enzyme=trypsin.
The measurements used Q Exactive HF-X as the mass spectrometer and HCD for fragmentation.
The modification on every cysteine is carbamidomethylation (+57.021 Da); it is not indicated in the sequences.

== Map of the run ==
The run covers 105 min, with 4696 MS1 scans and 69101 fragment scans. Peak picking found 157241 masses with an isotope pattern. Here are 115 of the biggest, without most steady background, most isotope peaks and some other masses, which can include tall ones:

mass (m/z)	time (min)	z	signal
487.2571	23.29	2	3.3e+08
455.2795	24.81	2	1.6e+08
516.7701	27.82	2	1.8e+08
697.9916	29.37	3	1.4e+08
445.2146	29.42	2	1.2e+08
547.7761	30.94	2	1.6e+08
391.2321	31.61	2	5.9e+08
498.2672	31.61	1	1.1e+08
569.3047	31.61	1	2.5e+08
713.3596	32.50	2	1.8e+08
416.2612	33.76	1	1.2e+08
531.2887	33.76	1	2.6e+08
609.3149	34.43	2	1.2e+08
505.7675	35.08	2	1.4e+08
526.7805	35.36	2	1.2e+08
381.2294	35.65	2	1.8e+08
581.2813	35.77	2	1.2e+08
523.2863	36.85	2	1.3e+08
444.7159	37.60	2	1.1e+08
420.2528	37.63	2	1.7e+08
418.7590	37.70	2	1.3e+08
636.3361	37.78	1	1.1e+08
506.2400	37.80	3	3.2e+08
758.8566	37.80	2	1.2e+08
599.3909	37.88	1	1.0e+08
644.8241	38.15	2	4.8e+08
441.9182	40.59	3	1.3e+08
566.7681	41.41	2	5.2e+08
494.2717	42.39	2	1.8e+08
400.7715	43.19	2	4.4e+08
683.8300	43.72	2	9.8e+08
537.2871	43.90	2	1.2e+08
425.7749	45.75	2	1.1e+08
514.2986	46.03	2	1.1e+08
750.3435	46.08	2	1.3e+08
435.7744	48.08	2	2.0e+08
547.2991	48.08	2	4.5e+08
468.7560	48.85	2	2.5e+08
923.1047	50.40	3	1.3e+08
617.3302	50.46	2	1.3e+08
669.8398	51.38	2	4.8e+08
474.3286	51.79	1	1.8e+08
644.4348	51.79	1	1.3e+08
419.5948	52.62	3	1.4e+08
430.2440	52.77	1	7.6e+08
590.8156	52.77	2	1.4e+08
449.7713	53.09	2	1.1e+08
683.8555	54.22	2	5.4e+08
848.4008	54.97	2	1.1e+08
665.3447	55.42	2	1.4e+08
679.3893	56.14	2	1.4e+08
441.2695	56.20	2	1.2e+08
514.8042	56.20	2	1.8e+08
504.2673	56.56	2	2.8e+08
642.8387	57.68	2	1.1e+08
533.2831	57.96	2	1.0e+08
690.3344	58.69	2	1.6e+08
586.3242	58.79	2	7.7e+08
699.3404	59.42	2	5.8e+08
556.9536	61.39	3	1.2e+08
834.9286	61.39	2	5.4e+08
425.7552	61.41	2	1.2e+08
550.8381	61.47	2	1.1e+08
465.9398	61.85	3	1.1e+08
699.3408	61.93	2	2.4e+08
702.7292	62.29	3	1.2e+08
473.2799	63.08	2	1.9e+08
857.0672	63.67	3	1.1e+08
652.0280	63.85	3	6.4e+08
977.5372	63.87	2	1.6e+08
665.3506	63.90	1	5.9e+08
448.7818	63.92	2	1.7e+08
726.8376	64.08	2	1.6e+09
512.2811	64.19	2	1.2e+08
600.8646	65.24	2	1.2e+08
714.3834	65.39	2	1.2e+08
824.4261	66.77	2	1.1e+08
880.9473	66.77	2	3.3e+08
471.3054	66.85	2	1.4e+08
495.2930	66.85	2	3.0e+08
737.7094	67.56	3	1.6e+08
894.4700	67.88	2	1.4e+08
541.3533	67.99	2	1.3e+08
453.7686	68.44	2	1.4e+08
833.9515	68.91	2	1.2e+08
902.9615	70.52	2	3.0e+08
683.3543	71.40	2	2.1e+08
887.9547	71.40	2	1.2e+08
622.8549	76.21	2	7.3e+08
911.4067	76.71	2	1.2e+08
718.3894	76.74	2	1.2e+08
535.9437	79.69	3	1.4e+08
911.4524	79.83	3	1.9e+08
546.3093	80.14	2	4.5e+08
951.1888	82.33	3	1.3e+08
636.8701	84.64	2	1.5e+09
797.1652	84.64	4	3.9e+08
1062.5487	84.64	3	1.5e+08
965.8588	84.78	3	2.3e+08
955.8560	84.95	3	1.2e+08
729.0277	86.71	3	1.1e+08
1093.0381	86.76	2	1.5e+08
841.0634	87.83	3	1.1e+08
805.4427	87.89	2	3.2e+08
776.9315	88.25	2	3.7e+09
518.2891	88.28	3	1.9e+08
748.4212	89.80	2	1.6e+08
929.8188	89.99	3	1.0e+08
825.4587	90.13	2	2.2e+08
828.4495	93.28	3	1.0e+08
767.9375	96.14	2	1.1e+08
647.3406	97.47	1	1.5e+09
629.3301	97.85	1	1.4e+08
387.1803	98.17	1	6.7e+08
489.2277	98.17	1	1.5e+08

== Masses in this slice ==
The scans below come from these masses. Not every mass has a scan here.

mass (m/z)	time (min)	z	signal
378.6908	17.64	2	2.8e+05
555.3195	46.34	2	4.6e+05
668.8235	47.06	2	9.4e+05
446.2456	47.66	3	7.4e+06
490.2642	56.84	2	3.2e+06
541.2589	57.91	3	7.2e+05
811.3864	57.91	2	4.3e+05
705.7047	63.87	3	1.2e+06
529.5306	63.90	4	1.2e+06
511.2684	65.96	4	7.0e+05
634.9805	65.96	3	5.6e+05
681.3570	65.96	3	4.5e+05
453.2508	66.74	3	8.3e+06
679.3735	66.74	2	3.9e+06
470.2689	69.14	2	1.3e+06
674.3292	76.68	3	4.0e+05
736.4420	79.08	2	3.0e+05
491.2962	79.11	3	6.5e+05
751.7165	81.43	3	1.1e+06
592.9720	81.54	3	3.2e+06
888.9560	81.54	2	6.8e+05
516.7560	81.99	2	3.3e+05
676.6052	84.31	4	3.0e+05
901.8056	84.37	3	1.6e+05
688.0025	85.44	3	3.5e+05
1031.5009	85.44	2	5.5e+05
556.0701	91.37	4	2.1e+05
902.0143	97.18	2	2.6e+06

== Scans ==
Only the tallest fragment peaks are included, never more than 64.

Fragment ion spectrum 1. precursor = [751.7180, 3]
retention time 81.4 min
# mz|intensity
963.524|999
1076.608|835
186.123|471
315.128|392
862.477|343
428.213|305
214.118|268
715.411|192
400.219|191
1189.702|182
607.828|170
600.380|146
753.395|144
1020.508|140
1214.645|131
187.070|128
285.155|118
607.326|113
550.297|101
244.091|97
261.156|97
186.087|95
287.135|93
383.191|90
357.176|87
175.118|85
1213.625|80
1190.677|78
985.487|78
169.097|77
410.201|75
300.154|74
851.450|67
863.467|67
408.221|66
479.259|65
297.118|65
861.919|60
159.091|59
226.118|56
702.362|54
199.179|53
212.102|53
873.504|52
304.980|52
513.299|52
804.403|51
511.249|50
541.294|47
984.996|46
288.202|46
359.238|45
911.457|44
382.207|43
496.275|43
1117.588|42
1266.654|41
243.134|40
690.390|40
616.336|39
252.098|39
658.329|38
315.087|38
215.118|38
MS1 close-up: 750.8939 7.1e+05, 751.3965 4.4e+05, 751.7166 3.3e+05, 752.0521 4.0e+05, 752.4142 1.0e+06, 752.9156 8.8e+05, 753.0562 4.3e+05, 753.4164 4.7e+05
Peak annotations:
261.16: y2
408.22: y3
479.26: y4
550.30: y5
851.45: y8
1266.65: y12
702.36: y13^2+
804.40: y15^2+
861.92: y16^2+
911.46: y17^2+
985.00: y18^2+
1020.51: y19^2+
214.12: b2
285.16: b3
186.12: a2
Top hit: NVAFVDFGHSSLQTSIAAFNK
Probability: 99%
Likely also present: AGGEIITFDQLALR, charge 2, m/z 752.41; its peaks: y1 175.12, b3 186.09, y2 288.20, b4 315.13, y3 359.24, b5 428.21, b6 541.29, y5 600.38, y6 715.41, y7 862.48, y8 963.52, y9 1076.61

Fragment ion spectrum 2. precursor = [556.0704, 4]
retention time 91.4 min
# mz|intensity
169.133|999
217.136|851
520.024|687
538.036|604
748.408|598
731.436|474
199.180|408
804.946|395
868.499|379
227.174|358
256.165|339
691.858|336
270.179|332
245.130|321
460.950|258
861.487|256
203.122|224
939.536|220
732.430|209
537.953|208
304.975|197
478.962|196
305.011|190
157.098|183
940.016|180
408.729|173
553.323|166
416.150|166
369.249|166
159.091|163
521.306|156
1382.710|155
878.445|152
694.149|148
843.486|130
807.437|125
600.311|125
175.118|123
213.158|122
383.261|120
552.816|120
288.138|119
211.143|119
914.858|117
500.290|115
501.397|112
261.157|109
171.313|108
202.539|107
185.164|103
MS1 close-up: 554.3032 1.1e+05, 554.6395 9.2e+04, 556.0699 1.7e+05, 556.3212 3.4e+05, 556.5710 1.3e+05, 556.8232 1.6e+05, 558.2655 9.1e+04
Peak annotations:
521.31: y5
261.16: y5^2+
731.44: y7
868.50: y8
552.82: y10^2+
1382.71: y12
691.86: y12^2+
748.41: y13^2+
804.95: y14^2+
861.49: y15^2+
939.54: y17^2+
245.13: b2
500.29: b5
217.14: a2
256.17: int. VGV
270.18: int. GVI
288.14: int. MVG
369.25: int. VGVI
383.26: int. GVII
Top hit: IMVGVIILYDHVHPLGAFVK
Probability: 99%

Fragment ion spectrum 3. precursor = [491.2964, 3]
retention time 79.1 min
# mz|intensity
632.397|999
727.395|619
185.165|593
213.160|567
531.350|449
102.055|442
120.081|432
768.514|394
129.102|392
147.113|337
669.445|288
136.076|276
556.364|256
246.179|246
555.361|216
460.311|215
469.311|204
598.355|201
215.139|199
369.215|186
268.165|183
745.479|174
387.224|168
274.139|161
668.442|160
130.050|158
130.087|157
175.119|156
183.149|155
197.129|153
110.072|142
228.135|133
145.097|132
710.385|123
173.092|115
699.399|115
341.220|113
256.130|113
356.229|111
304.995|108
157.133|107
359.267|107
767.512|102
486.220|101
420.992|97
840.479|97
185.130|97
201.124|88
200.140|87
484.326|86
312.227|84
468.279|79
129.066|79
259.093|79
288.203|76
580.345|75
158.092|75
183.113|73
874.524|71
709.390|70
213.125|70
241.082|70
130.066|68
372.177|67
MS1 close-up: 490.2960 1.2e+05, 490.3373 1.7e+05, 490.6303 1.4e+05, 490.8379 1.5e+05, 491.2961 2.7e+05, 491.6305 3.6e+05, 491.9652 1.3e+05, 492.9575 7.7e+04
Peak annotations:
147.11: y1
246.18: y2
359.27: y3
460.31: y4
531.35: y5
632.40: y6
745.48: y7
874.52: y8
356.23: b3
469.31: b4
598.36: b5
727.40: b6
840.48: b7
129.10: y1-H2O
130.09: y1-NH3
580.35: b5-H2O
709.39: b6-H2O
699.40: a6
256.13: int. TAT-H2O
274.14: int. TAT
341.22: int. LNL
372.18: int. LEE
387.22: int. ITAT
486.22: int. NLEE
102.06: imm. E
Top hit: KLNLEEITATLVK
Probability: 99%

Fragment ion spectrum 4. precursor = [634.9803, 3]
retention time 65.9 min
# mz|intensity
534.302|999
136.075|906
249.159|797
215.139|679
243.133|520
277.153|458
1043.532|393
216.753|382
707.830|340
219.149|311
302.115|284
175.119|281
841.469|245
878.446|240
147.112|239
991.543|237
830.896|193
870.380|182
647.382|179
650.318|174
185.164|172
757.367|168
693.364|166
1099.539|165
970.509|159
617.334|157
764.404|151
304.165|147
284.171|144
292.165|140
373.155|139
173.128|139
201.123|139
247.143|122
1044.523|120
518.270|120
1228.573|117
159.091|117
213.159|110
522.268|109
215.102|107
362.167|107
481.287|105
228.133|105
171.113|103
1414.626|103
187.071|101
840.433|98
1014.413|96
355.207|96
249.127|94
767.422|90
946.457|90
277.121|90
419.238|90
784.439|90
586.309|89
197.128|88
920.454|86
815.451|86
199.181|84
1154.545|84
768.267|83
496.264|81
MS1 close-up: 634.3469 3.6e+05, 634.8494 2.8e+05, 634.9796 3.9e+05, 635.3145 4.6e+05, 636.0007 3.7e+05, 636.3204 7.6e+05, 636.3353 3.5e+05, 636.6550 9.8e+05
Peak annotations:
175.12: y1
534.30: y4
647.38: y5
784.44: y6
841.47: y7
970.51: y8
1099.54: y9
1228.57: y10
650.32: y11^2+
707.83: y12^2+
757.37: y13^2+
830.90: y14^2+
243.13: b2
419.24: y3-H2O
767.42: y6-NH3
215.14: a2
187.07: int. N[+0.9840]A
197.13: int. PV
215.10: int. VN[+0.9840]
219.15: int. FV-CO
247.14: int. FV
362.17: int. FVN[+0.9840]
136.08: imm. Y
Top hit: LEFVN[+0.9840]AEEEGHIPVYR
Probability: 99%

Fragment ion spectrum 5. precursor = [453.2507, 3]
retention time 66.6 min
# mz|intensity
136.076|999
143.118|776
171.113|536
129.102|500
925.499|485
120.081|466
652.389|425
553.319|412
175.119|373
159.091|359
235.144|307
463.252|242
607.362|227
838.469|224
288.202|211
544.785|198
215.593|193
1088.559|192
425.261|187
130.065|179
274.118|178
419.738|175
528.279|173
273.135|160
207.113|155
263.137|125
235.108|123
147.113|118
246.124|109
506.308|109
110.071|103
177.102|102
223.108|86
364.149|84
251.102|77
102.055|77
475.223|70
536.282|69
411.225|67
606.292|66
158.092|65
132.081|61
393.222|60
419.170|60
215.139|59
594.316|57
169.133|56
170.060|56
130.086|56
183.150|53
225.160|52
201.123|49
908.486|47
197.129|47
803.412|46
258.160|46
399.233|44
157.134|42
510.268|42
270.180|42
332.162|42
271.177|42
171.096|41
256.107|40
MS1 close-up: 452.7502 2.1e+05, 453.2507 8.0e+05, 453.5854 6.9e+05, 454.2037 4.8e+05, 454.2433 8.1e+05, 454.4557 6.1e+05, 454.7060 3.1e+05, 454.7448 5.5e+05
Peak annotations: no ion series assigned
Top hit: none found

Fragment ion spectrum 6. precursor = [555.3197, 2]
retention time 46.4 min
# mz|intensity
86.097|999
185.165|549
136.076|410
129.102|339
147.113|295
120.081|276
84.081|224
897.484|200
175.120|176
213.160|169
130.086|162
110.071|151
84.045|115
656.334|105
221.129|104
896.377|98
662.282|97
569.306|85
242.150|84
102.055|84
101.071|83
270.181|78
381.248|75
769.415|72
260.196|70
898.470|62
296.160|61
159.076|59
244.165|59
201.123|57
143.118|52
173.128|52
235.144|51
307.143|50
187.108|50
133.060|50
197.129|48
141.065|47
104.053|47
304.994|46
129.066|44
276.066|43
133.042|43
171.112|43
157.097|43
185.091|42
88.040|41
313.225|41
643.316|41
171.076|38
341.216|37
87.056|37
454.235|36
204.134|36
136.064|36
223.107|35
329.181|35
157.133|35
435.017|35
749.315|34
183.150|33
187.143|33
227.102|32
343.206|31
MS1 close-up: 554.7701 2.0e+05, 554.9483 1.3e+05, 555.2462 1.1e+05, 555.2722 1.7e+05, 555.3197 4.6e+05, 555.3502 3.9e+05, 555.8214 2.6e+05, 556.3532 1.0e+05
Peak annotations:
175.12: y1
343.21: y3
569.31: y5
656.33: y6
769.42: y7
897.48: y9
213.16: b2
270.18: b3
341.22: b4
454.24: y4-H2O
185.17: a2
313.23: a4
242.15: int. IGA
329.18: int. GAIS
84.05: imm. E-H2O
86.10: imm. L/I
102.06: imm. E
Top hit: VIGAISPEPAR
Probability: 85%

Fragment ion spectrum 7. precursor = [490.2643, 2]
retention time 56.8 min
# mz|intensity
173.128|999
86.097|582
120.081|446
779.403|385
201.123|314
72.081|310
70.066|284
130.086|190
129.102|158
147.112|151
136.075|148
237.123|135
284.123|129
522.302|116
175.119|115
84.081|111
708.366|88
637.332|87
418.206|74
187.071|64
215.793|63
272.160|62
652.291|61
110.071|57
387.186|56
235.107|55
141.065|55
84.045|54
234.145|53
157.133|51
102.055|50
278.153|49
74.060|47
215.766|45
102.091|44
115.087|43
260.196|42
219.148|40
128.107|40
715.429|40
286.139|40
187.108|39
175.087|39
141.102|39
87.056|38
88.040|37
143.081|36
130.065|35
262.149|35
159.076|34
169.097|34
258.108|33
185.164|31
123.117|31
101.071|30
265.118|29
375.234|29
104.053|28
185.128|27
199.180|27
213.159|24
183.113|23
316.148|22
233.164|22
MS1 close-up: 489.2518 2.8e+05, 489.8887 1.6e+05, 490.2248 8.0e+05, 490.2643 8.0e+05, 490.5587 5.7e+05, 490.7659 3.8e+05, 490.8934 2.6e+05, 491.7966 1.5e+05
Peak annotations: no ion series assigned
Top hit: not identified

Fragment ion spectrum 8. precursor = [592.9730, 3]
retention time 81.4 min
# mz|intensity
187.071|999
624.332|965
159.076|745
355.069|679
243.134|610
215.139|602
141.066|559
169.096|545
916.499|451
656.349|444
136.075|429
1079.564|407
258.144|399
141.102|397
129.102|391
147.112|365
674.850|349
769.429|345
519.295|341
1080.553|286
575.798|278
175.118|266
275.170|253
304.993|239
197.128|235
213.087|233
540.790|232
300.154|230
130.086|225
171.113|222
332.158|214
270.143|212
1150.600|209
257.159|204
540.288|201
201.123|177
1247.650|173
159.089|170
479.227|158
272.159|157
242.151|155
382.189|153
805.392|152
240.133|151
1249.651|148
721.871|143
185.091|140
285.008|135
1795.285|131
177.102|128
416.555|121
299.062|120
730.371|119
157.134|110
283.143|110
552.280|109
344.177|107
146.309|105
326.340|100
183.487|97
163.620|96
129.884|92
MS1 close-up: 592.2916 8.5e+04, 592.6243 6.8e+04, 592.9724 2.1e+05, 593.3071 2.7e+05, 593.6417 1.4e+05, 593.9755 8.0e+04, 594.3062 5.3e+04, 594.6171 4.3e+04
Peak annotations:
147.11: y1
275.17: y2
519.30: y4
656.35: y5
769.43: y6
916.50: y7
1079.56: y8
540.29: y8^2+
1150.60: y9
575.80: y9^2+
1247.65: y10
624.33: y10^2+
674.85: y11^2+
187.07: b2
300.15: b3
129.10: y1-H2O
130.09: y1-NH3
257.16: y2-H2O
258.14: y2-NH3
730.37: y12-H2O^2+
159.08: a2
272.16: a3
141.10: int. PA-CO
169.10: int. PA
215.14: int. EI-CO
242.15: int. IQ
243.13: int. EI
270.14: int. TPA
332.16: int. PAY
344.18: int. IET
382.19: int. IHM
479.23: int. PAYF
136.08: imm. Y
540.79: y8^2+ isotope
Top hit: GEIETPAYFIHMIQK
Probability: 99%

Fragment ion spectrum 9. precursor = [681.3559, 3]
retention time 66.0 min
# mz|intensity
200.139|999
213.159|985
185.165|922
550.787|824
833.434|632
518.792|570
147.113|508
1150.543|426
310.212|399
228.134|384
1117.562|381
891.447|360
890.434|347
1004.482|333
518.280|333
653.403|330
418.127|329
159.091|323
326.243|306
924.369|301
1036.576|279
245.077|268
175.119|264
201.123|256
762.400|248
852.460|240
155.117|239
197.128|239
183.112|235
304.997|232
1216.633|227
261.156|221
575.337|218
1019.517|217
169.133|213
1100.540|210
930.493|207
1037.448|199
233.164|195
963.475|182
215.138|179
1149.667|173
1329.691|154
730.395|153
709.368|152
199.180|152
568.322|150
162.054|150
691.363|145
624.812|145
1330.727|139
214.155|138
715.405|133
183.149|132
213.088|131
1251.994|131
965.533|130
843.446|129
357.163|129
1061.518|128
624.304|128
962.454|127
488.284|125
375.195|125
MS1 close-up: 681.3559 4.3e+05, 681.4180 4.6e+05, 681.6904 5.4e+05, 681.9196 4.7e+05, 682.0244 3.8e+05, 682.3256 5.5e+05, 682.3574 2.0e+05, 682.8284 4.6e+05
Peak annotations:
147.11: y1
518.28: y4
833.43: y7
890.43: y8
1004.48: y9
1117.56: y10
1216.63: y11
843.45: y15^2+
228.13: b2
1100.54: y10-NH3
550.79: y10-NH3^2+
200.14: a2
310.21: int. PVL
Top hit: NIECPVLVINGDLSPHHK
Probability: 99%
Likely also present: VIIALHNLINNK, charge 2, m/z 681.42; its peaks: b2 213.16, y2 261.16, b3 326.24, y3 375.20, y6 715.41, y7 852.46, y9 1036.58, y10 1149.67

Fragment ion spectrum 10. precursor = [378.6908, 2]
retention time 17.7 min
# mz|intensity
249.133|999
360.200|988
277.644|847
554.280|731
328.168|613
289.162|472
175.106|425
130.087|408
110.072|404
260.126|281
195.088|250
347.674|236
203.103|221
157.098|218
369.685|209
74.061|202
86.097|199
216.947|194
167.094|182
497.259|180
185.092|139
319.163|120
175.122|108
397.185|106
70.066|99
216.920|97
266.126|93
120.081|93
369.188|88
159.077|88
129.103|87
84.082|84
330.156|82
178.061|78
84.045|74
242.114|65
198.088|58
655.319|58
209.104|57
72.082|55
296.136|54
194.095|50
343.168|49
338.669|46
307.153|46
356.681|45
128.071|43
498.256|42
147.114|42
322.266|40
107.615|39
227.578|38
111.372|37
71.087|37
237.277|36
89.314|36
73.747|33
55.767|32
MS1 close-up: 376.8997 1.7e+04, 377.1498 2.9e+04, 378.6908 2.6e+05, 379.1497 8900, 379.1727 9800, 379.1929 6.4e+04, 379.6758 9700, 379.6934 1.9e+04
Peak annotations:
175.12: y1
289.16: y3
360.20: y4
497.26: y5
249.13: y5^2+
554.28: y6
277.64: y6^2+
328.17: y7^2+
203.10: b2
260.13: b3
397.19: b4
319.16: y7-H2O^2+
185.09: b2-H2O
242.11: b3-H2O
74.06: a1
175.11: a2
369.19: a4
369.69: precursor-H2O^2+
159.08: int. TG
167.09: int. GH-CO
195.09: int. GH
209.10: int. HA
266.13: int. GHA
296.14: int. TGH
110.07: imm. H
Top hit: TTGHAGGR
Probability: 99%

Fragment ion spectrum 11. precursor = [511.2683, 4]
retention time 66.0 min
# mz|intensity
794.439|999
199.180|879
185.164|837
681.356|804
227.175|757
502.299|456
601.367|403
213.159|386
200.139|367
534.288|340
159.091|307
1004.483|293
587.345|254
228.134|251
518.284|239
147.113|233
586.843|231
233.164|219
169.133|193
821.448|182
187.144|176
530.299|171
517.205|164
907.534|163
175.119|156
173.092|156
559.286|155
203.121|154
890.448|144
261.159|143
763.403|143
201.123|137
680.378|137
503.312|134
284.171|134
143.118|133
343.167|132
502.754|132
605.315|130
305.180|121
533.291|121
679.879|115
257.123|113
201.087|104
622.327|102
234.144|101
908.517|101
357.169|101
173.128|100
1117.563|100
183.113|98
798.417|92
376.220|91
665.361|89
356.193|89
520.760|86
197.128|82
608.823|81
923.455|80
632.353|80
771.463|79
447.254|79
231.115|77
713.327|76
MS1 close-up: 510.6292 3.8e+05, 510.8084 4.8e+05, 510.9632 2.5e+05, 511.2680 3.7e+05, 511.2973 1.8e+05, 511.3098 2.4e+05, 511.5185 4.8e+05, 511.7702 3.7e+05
The same neutral mass as scan 9, at another charge and at about the same time. The peaks in common include that scan's b2, y1, y4, y8, y9 and y10.
Peak annotations:
147.11: y1
284.17: y2
518.28: y4
605.32: y5
890.45: y8
1004.48: y9
502.75: y9^2+
1117.56: y10
559.29: y10^2+
608.82: y11^2+
665.36: y12^2+
228.13: b2
517.21: b4
713.33: b6
200.14: a2
Top hit: NIECPVLVINGDLSPHHK
Probability: 99%
Likely also present: ILIFSAATGK, charge 2, m/z 510.81; its peaks: b2 227.18, y3 305.18, y4 376.22, y5 447.25, y6 534.29, y7 681.36, y8 794.44

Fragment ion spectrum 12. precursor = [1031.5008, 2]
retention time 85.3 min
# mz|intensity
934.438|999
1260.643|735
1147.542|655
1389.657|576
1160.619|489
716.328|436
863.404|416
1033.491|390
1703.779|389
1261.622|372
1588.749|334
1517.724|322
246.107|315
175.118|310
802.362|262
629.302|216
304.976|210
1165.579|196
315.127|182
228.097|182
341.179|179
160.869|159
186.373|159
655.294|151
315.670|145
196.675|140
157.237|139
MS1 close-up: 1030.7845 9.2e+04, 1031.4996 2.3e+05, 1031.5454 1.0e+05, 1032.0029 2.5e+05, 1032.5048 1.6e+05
Peak annotations:
175.12: y1
629.30: y5
716.33: y6
863.40: y7
934.44: y8
1033.49: y9
1147.54: y10
1260.64: y11
1389.66: y12
1517.72: y13
1588.75: y14
1703.78: y15
246.11: b3
802.36: b8
228.10: b3-H2O
341.18: b4-H2O
655.29: b7-H2O
315.13: int. DAQ
Top hit: SGTIDAQELNVAFSSFGYR
Probability: 99%

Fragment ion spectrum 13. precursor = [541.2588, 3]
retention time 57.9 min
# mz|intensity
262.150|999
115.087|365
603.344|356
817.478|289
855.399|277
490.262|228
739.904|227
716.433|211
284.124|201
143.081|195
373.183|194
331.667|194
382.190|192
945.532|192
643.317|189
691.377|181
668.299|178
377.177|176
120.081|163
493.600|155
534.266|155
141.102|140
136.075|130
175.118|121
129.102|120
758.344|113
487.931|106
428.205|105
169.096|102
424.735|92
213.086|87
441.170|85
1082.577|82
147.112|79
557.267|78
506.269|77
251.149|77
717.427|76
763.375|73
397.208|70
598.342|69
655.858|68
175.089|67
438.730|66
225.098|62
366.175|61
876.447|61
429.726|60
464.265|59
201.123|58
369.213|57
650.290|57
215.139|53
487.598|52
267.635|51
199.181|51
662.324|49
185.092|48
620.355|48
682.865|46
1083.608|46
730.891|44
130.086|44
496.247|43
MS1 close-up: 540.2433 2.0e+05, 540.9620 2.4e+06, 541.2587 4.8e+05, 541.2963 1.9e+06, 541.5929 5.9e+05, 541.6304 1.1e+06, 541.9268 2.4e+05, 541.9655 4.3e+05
Peak annotations:
175.12: y1
496.25: y4
643.32: y5
758.34: y6
855.40: y7
428.21: y7^2+
225.10: b2
441.17: b4
668.30: b6
650.29: b6-H2O
120.08: imm. F
136.08: imm. Y
Top hit: SHTDVQVPDFSAYR
Probability: 99%

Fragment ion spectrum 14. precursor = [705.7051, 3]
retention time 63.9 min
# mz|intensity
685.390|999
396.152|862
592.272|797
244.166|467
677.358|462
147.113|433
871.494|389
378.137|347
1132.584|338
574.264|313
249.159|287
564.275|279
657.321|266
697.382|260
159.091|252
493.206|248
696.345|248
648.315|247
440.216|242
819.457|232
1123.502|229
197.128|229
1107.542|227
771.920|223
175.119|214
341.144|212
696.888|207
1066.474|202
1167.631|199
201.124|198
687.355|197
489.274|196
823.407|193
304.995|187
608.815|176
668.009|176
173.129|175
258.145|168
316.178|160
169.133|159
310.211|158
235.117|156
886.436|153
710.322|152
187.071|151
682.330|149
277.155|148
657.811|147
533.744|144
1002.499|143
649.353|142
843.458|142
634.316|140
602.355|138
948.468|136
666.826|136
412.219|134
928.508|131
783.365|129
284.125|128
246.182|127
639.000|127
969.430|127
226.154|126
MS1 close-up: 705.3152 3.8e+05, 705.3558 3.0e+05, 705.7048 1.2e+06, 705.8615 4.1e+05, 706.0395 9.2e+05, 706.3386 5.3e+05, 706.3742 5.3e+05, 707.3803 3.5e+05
Peak annotations:
147.11: y1
246.18: y2
173.13: y3^2+
685.39: y7
871.49: y9
771.92: y15^2+
639.00: y18^3+
668.01: y19^3+
201.12: b2
710.32: b6
823.41: b7
1107.54: b10
657.32: b12-H2O^2+
657.81: b12-NH3^2+
682.33: a6
284.13: int. PGE
341.14: int. PGEG
440.22: int. PGEGV
159.09: imm. W
Top hit: ISDWAHIVNAHSVPGEGVVK
Probability: 99%

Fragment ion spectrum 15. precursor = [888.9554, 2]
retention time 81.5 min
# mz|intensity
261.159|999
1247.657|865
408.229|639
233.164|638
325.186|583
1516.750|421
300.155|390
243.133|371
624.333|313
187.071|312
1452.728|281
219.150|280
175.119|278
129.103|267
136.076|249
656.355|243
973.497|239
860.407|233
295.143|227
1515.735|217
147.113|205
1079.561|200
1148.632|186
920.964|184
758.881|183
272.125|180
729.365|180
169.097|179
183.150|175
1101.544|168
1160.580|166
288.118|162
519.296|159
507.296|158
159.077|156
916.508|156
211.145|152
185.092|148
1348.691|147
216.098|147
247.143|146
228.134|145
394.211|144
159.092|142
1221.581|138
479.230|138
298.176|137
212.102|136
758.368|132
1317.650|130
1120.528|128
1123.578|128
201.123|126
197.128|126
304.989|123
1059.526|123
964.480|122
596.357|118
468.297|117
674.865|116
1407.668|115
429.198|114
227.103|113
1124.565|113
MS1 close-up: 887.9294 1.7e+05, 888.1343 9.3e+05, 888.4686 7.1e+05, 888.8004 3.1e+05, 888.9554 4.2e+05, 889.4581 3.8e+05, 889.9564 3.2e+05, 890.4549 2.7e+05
The same neutral mass as scan 8, in a different charge state and at about the same time. The peaks in common include scan 8's b3, y1, y4, y5, y7, y8, y10 and y10^2+.
Peak annotations:
147.11: y1
519.30: y4
656.36: y5
916.51: y7
1079.56: y8
1247.66: y10
624.33: y10^2+
187.07: b2
300.16: b3
429.20: b4
129.10: y1-H2O
159.08: a2
479.23: int. PAYF
136.08: imm. Y
Top hit: GEIETPAYFIHMIQK
Probability: 99%

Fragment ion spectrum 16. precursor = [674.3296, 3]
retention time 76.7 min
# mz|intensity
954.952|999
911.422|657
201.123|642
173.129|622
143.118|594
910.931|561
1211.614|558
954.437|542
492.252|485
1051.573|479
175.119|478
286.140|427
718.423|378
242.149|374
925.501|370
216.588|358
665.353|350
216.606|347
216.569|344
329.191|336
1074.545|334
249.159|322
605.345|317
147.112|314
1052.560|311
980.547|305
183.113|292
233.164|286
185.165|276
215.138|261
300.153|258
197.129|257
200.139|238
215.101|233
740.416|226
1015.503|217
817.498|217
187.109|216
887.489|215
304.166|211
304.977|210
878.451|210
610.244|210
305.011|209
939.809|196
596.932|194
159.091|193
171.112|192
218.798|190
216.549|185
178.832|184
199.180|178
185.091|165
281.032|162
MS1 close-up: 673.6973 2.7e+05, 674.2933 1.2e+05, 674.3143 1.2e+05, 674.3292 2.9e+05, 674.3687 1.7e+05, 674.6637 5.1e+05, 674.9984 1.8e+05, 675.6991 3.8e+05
Peak annotations:
175.12: y1
329.19: y3
492.25: y4
605.35: y5
718.42: y6
817.50: y7
980.55: y8
1051.57: y9
1211.61: y10
910.93: y16^2+
954.44: y17^2+
201.12: b2
183.11: b2-H2O
173.13: a2
159.09: imm. W
Top hit: LSGGGDWHCAYVLLYGPR
Probability: 99%

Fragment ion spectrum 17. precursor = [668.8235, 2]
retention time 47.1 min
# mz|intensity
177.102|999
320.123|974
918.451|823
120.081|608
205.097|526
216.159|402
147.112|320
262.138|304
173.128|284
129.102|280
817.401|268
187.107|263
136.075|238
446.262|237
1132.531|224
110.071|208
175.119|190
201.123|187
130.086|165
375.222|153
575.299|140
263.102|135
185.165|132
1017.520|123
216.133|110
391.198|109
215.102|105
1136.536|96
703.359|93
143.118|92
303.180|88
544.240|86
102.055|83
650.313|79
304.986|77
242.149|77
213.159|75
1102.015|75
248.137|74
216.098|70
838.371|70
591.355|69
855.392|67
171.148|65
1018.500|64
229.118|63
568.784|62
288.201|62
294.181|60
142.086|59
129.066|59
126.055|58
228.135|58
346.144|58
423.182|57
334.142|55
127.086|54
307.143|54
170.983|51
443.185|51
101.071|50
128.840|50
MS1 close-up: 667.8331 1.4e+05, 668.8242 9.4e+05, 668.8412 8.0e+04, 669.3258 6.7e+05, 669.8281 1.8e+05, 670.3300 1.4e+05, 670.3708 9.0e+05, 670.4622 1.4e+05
Peak annotations:
147.11: y1
262.14: y2
375.22: y3
446.26: y4
575.30: y5
703.36: y6
817.40: y7
918.45: y8
1017.52: y9
1132.53: y10
205.10: b2
320.12: b3
129.10: y1-H2O
130.09: y1-NH3
177.10: a2
173.13: int. VT-CO
187.11: int. DV-CO
201.12: int. VT
215.10: int. DV
216.10: int. TN
229.12: int. ID
263.10: int. FD
443.19: int. NQEA
101.07: imm. Q
102.06: imm. E
120.08: imm. F
Top hit: GFDVTNQEAIDK
Probability: 99%

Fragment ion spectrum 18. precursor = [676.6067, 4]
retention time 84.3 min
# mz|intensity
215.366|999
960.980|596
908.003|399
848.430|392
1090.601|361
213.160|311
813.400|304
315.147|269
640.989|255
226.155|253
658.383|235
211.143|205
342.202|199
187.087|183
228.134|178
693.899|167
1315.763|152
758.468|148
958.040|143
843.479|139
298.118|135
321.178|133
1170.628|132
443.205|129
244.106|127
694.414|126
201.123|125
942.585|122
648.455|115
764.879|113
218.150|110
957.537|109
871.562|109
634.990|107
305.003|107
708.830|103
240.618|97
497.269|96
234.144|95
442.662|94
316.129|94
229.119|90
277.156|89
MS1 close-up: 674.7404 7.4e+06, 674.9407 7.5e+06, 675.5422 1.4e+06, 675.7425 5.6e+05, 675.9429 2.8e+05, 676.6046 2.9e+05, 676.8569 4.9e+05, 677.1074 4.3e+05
Peak annotations:
234.14: y2
321.18: y3
848.43: y7
764.88: y13^2+
813.40: y14^2+
960.98: y17^2+
640.99: y17^3+
315.15: b3
443.21: b4
Top hit: AGWQVIKPPTPLISDDHPLWMSSK
Probability: 90%

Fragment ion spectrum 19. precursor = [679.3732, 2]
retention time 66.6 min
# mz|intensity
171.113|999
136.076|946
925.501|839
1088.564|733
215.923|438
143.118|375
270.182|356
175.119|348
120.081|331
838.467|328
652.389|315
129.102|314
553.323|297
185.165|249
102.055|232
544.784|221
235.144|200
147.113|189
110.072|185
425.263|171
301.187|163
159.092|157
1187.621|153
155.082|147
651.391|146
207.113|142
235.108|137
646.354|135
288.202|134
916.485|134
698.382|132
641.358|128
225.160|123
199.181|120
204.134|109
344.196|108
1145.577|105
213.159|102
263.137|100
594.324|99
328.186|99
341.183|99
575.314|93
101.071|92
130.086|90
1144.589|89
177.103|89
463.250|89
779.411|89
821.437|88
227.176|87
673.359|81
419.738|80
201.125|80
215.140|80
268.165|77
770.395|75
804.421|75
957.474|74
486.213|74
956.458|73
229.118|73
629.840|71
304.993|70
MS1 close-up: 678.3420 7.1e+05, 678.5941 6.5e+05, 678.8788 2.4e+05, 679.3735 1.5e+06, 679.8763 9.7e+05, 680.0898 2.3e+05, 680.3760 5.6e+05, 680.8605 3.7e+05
Peak annotations:
288.20: y2
425.26: y3
553.32: y4
652.39: y5
838.47: y6
419.74: y6^2+
925.50: y7
463.25: y7^2+
1088.56: y8
544.78: y8^2+
1187.62: y9
594.32: y9^2+
629.84: y10^2+
171.11: b2
270.18: b3
821.44: y6-NH3
143.12: a2
235.14: int. VY-CO
263.14: int. VY
101.07: imm. Q
110.07: imm. H
136.08: imm. Y
159.09: imm. W
Top hit: VAVYSWVQHVR[+14.0157]
Probability: 40%

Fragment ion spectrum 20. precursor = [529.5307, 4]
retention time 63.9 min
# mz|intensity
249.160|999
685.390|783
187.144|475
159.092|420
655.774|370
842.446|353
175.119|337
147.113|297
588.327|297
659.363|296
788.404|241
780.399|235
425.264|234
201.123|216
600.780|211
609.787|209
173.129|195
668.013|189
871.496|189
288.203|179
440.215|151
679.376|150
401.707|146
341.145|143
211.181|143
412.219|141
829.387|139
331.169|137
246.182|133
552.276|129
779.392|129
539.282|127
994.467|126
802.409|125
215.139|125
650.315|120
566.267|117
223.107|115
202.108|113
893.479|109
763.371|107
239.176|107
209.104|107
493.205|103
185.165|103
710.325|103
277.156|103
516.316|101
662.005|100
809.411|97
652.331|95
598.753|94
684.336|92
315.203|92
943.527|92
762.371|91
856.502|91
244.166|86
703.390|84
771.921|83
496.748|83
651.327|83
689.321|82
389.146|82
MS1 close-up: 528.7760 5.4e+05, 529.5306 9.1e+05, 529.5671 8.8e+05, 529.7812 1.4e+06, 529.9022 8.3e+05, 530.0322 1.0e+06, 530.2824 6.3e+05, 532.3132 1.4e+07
The same neutral mass as scan 14, at another charge and at about the same time. The peaks in common include scan 14's b6, y1, y2, y3^2+, y7, y9, y15^2+ and y19^3+.
Peak annotations:
147.11: y1
246.18: y2
173.13: y3^2+
588.33: y6
685.39: y7
871.50: y9
703.39: y14^2+
771.92: y15^2+
668.01: y19^3+
201.12: b2
710.33: b6
341.15: int. PGEG
389.15: int. SDW
440.22: int. PGEGV
539.28: int. PGEGVV
159.09: imm. W
Top hit: ISDWAHIVNAHSVPGEGVVK
Probability: 99%

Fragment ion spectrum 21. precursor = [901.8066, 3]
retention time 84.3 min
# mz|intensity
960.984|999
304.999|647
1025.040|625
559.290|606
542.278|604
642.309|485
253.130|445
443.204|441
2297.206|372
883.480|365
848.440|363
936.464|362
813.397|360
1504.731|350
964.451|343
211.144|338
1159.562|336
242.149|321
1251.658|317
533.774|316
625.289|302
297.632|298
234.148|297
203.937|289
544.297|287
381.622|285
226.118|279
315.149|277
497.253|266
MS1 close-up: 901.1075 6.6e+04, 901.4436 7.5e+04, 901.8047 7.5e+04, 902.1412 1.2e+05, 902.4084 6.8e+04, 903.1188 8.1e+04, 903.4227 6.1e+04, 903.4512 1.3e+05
Same neutral mass as scan 18, at another charge and at about the same time. Recurring here: scan 18's b3, b4, y2, y7, y14^2+ and y17^2+.
Peak annotations:
234.15: y2
848.44: y7
813.40: y14^2+
960.98: y17^2+
1025.04: y18^2+
315.15: b3
443.20: b4
542.28: b5
Top hit: AGWQVIKPPTPLISDDHPLWMSSK
Probability: 90%

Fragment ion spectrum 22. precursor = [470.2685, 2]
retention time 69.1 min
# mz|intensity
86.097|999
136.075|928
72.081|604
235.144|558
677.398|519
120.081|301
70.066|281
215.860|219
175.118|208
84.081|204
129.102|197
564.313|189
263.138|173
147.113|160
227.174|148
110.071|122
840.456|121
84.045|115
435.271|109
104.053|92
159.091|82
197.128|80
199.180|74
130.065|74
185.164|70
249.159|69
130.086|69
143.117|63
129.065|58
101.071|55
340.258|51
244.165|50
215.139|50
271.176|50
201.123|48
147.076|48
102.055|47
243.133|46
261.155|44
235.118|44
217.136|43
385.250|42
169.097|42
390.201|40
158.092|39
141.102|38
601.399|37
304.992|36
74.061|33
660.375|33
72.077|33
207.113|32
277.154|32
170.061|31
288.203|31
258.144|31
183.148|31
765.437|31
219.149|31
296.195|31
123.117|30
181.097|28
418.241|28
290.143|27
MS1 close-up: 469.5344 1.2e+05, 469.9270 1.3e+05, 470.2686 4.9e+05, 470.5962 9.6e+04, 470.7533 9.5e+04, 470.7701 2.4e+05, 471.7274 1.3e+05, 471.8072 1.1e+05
Peak annotations:
175.12: y1
288.20: y2
435.27: y3
564.31: y4
677.40: y5
840.46: y6
263.14: b2
158.09: y1-NH3
271.18: y2-NH3
418.24: y3-NH3
660.38: y5-NH3
235.14: a2
215.14: int. LE-CO
243.13: int. LE
249.16: int. YL-CO
277.15: int. YL
390.20: int. LEF
72.08: imm. V
84.05: imm. E-H2O
86.10: imm. L/I
102.06: imm. E
120.08: imm. F
136.08: imm. Y
Top hit: VYLEFIR
Probability: 95%

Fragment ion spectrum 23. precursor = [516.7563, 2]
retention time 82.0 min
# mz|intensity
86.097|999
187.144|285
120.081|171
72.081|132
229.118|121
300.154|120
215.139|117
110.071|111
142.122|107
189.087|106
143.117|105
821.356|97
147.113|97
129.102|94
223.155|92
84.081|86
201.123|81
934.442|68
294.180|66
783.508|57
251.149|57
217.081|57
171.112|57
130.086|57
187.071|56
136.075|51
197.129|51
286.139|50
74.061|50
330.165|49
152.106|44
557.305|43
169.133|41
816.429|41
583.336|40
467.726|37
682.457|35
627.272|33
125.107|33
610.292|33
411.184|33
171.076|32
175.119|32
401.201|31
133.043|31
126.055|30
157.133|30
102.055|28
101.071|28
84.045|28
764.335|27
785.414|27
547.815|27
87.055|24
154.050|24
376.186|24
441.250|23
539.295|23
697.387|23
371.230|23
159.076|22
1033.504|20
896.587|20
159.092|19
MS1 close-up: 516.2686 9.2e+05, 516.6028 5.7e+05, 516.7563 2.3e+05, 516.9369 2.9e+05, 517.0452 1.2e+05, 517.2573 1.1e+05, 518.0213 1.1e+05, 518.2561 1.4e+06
Peak annotations:
147.11: y1
294.18: y2
441.25: y3
816.43: y6
217.08: b2
129.10: y1-H2O
130.09: y1-NH3
189.09: a2
376.19: int. FDL
84.05: imm. E-H2O
84.08: imm. K-NH3
86.10: imm. L/I
102.06: imm. E
120.08: imm. F
Top hit: SEFDLFFK
Probability: 45%

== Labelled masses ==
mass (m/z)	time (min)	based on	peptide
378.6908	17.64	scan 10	TTGHAGGR
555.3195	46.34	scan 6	VIGAISPEPAR
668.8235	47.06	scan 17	GFDVTNQEAIDK
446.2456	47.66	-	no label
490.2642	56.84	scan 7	no label
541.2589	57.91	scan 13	SHTDVQVPDFSAYR
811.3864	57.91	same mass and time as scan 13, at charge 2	SHTDVQVPDFSAYR
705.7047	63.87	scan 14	ISDWAHIVNAHSVPGEGVVK
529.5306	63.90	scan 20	ISDWAHIVNAHSVPGEGVVK
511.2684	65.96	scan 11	NIECPVLVINGDLSPHHK
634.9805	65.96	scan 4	LEFVN[+0.9840]AEEEGHIPVYR
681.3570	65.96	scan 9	NIECPVLVINGDLSPHHK
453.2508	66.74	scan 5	no label
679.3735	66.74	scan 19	VAVYSWVQHVR[+14.0157] (only a guess)
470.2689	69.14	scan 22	VYLEFIR
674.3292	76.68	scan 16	LSGGGDWHCAYVLLYGPR
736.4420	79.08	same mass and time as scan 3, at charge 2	KLNLEEITATLVK
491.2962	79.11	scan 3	KLNLEEITATLVK
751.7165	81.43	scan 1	NVAFVDFGHSSLQTSIAAFNK
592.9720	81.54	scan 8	GEIETPAYFIHMIQK
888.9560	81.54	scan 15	GEIETPAYFIHMIQK
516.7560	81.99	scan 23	SEFDLFFK (only a guess)
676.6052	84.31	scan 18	AGWQVIKPPTPLISDDHPLWMSSK
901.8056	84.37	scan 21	AGWQVIKPPTPLISDDHPLWMSSK
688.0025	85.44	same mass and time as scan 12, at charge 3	SGTIDAQELNVAFSSFGYR
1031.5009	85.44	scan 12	SGTIDAQELNVAFSSFGYR
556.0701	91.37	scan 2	IMVGVIILYDHVHPLGAFVK
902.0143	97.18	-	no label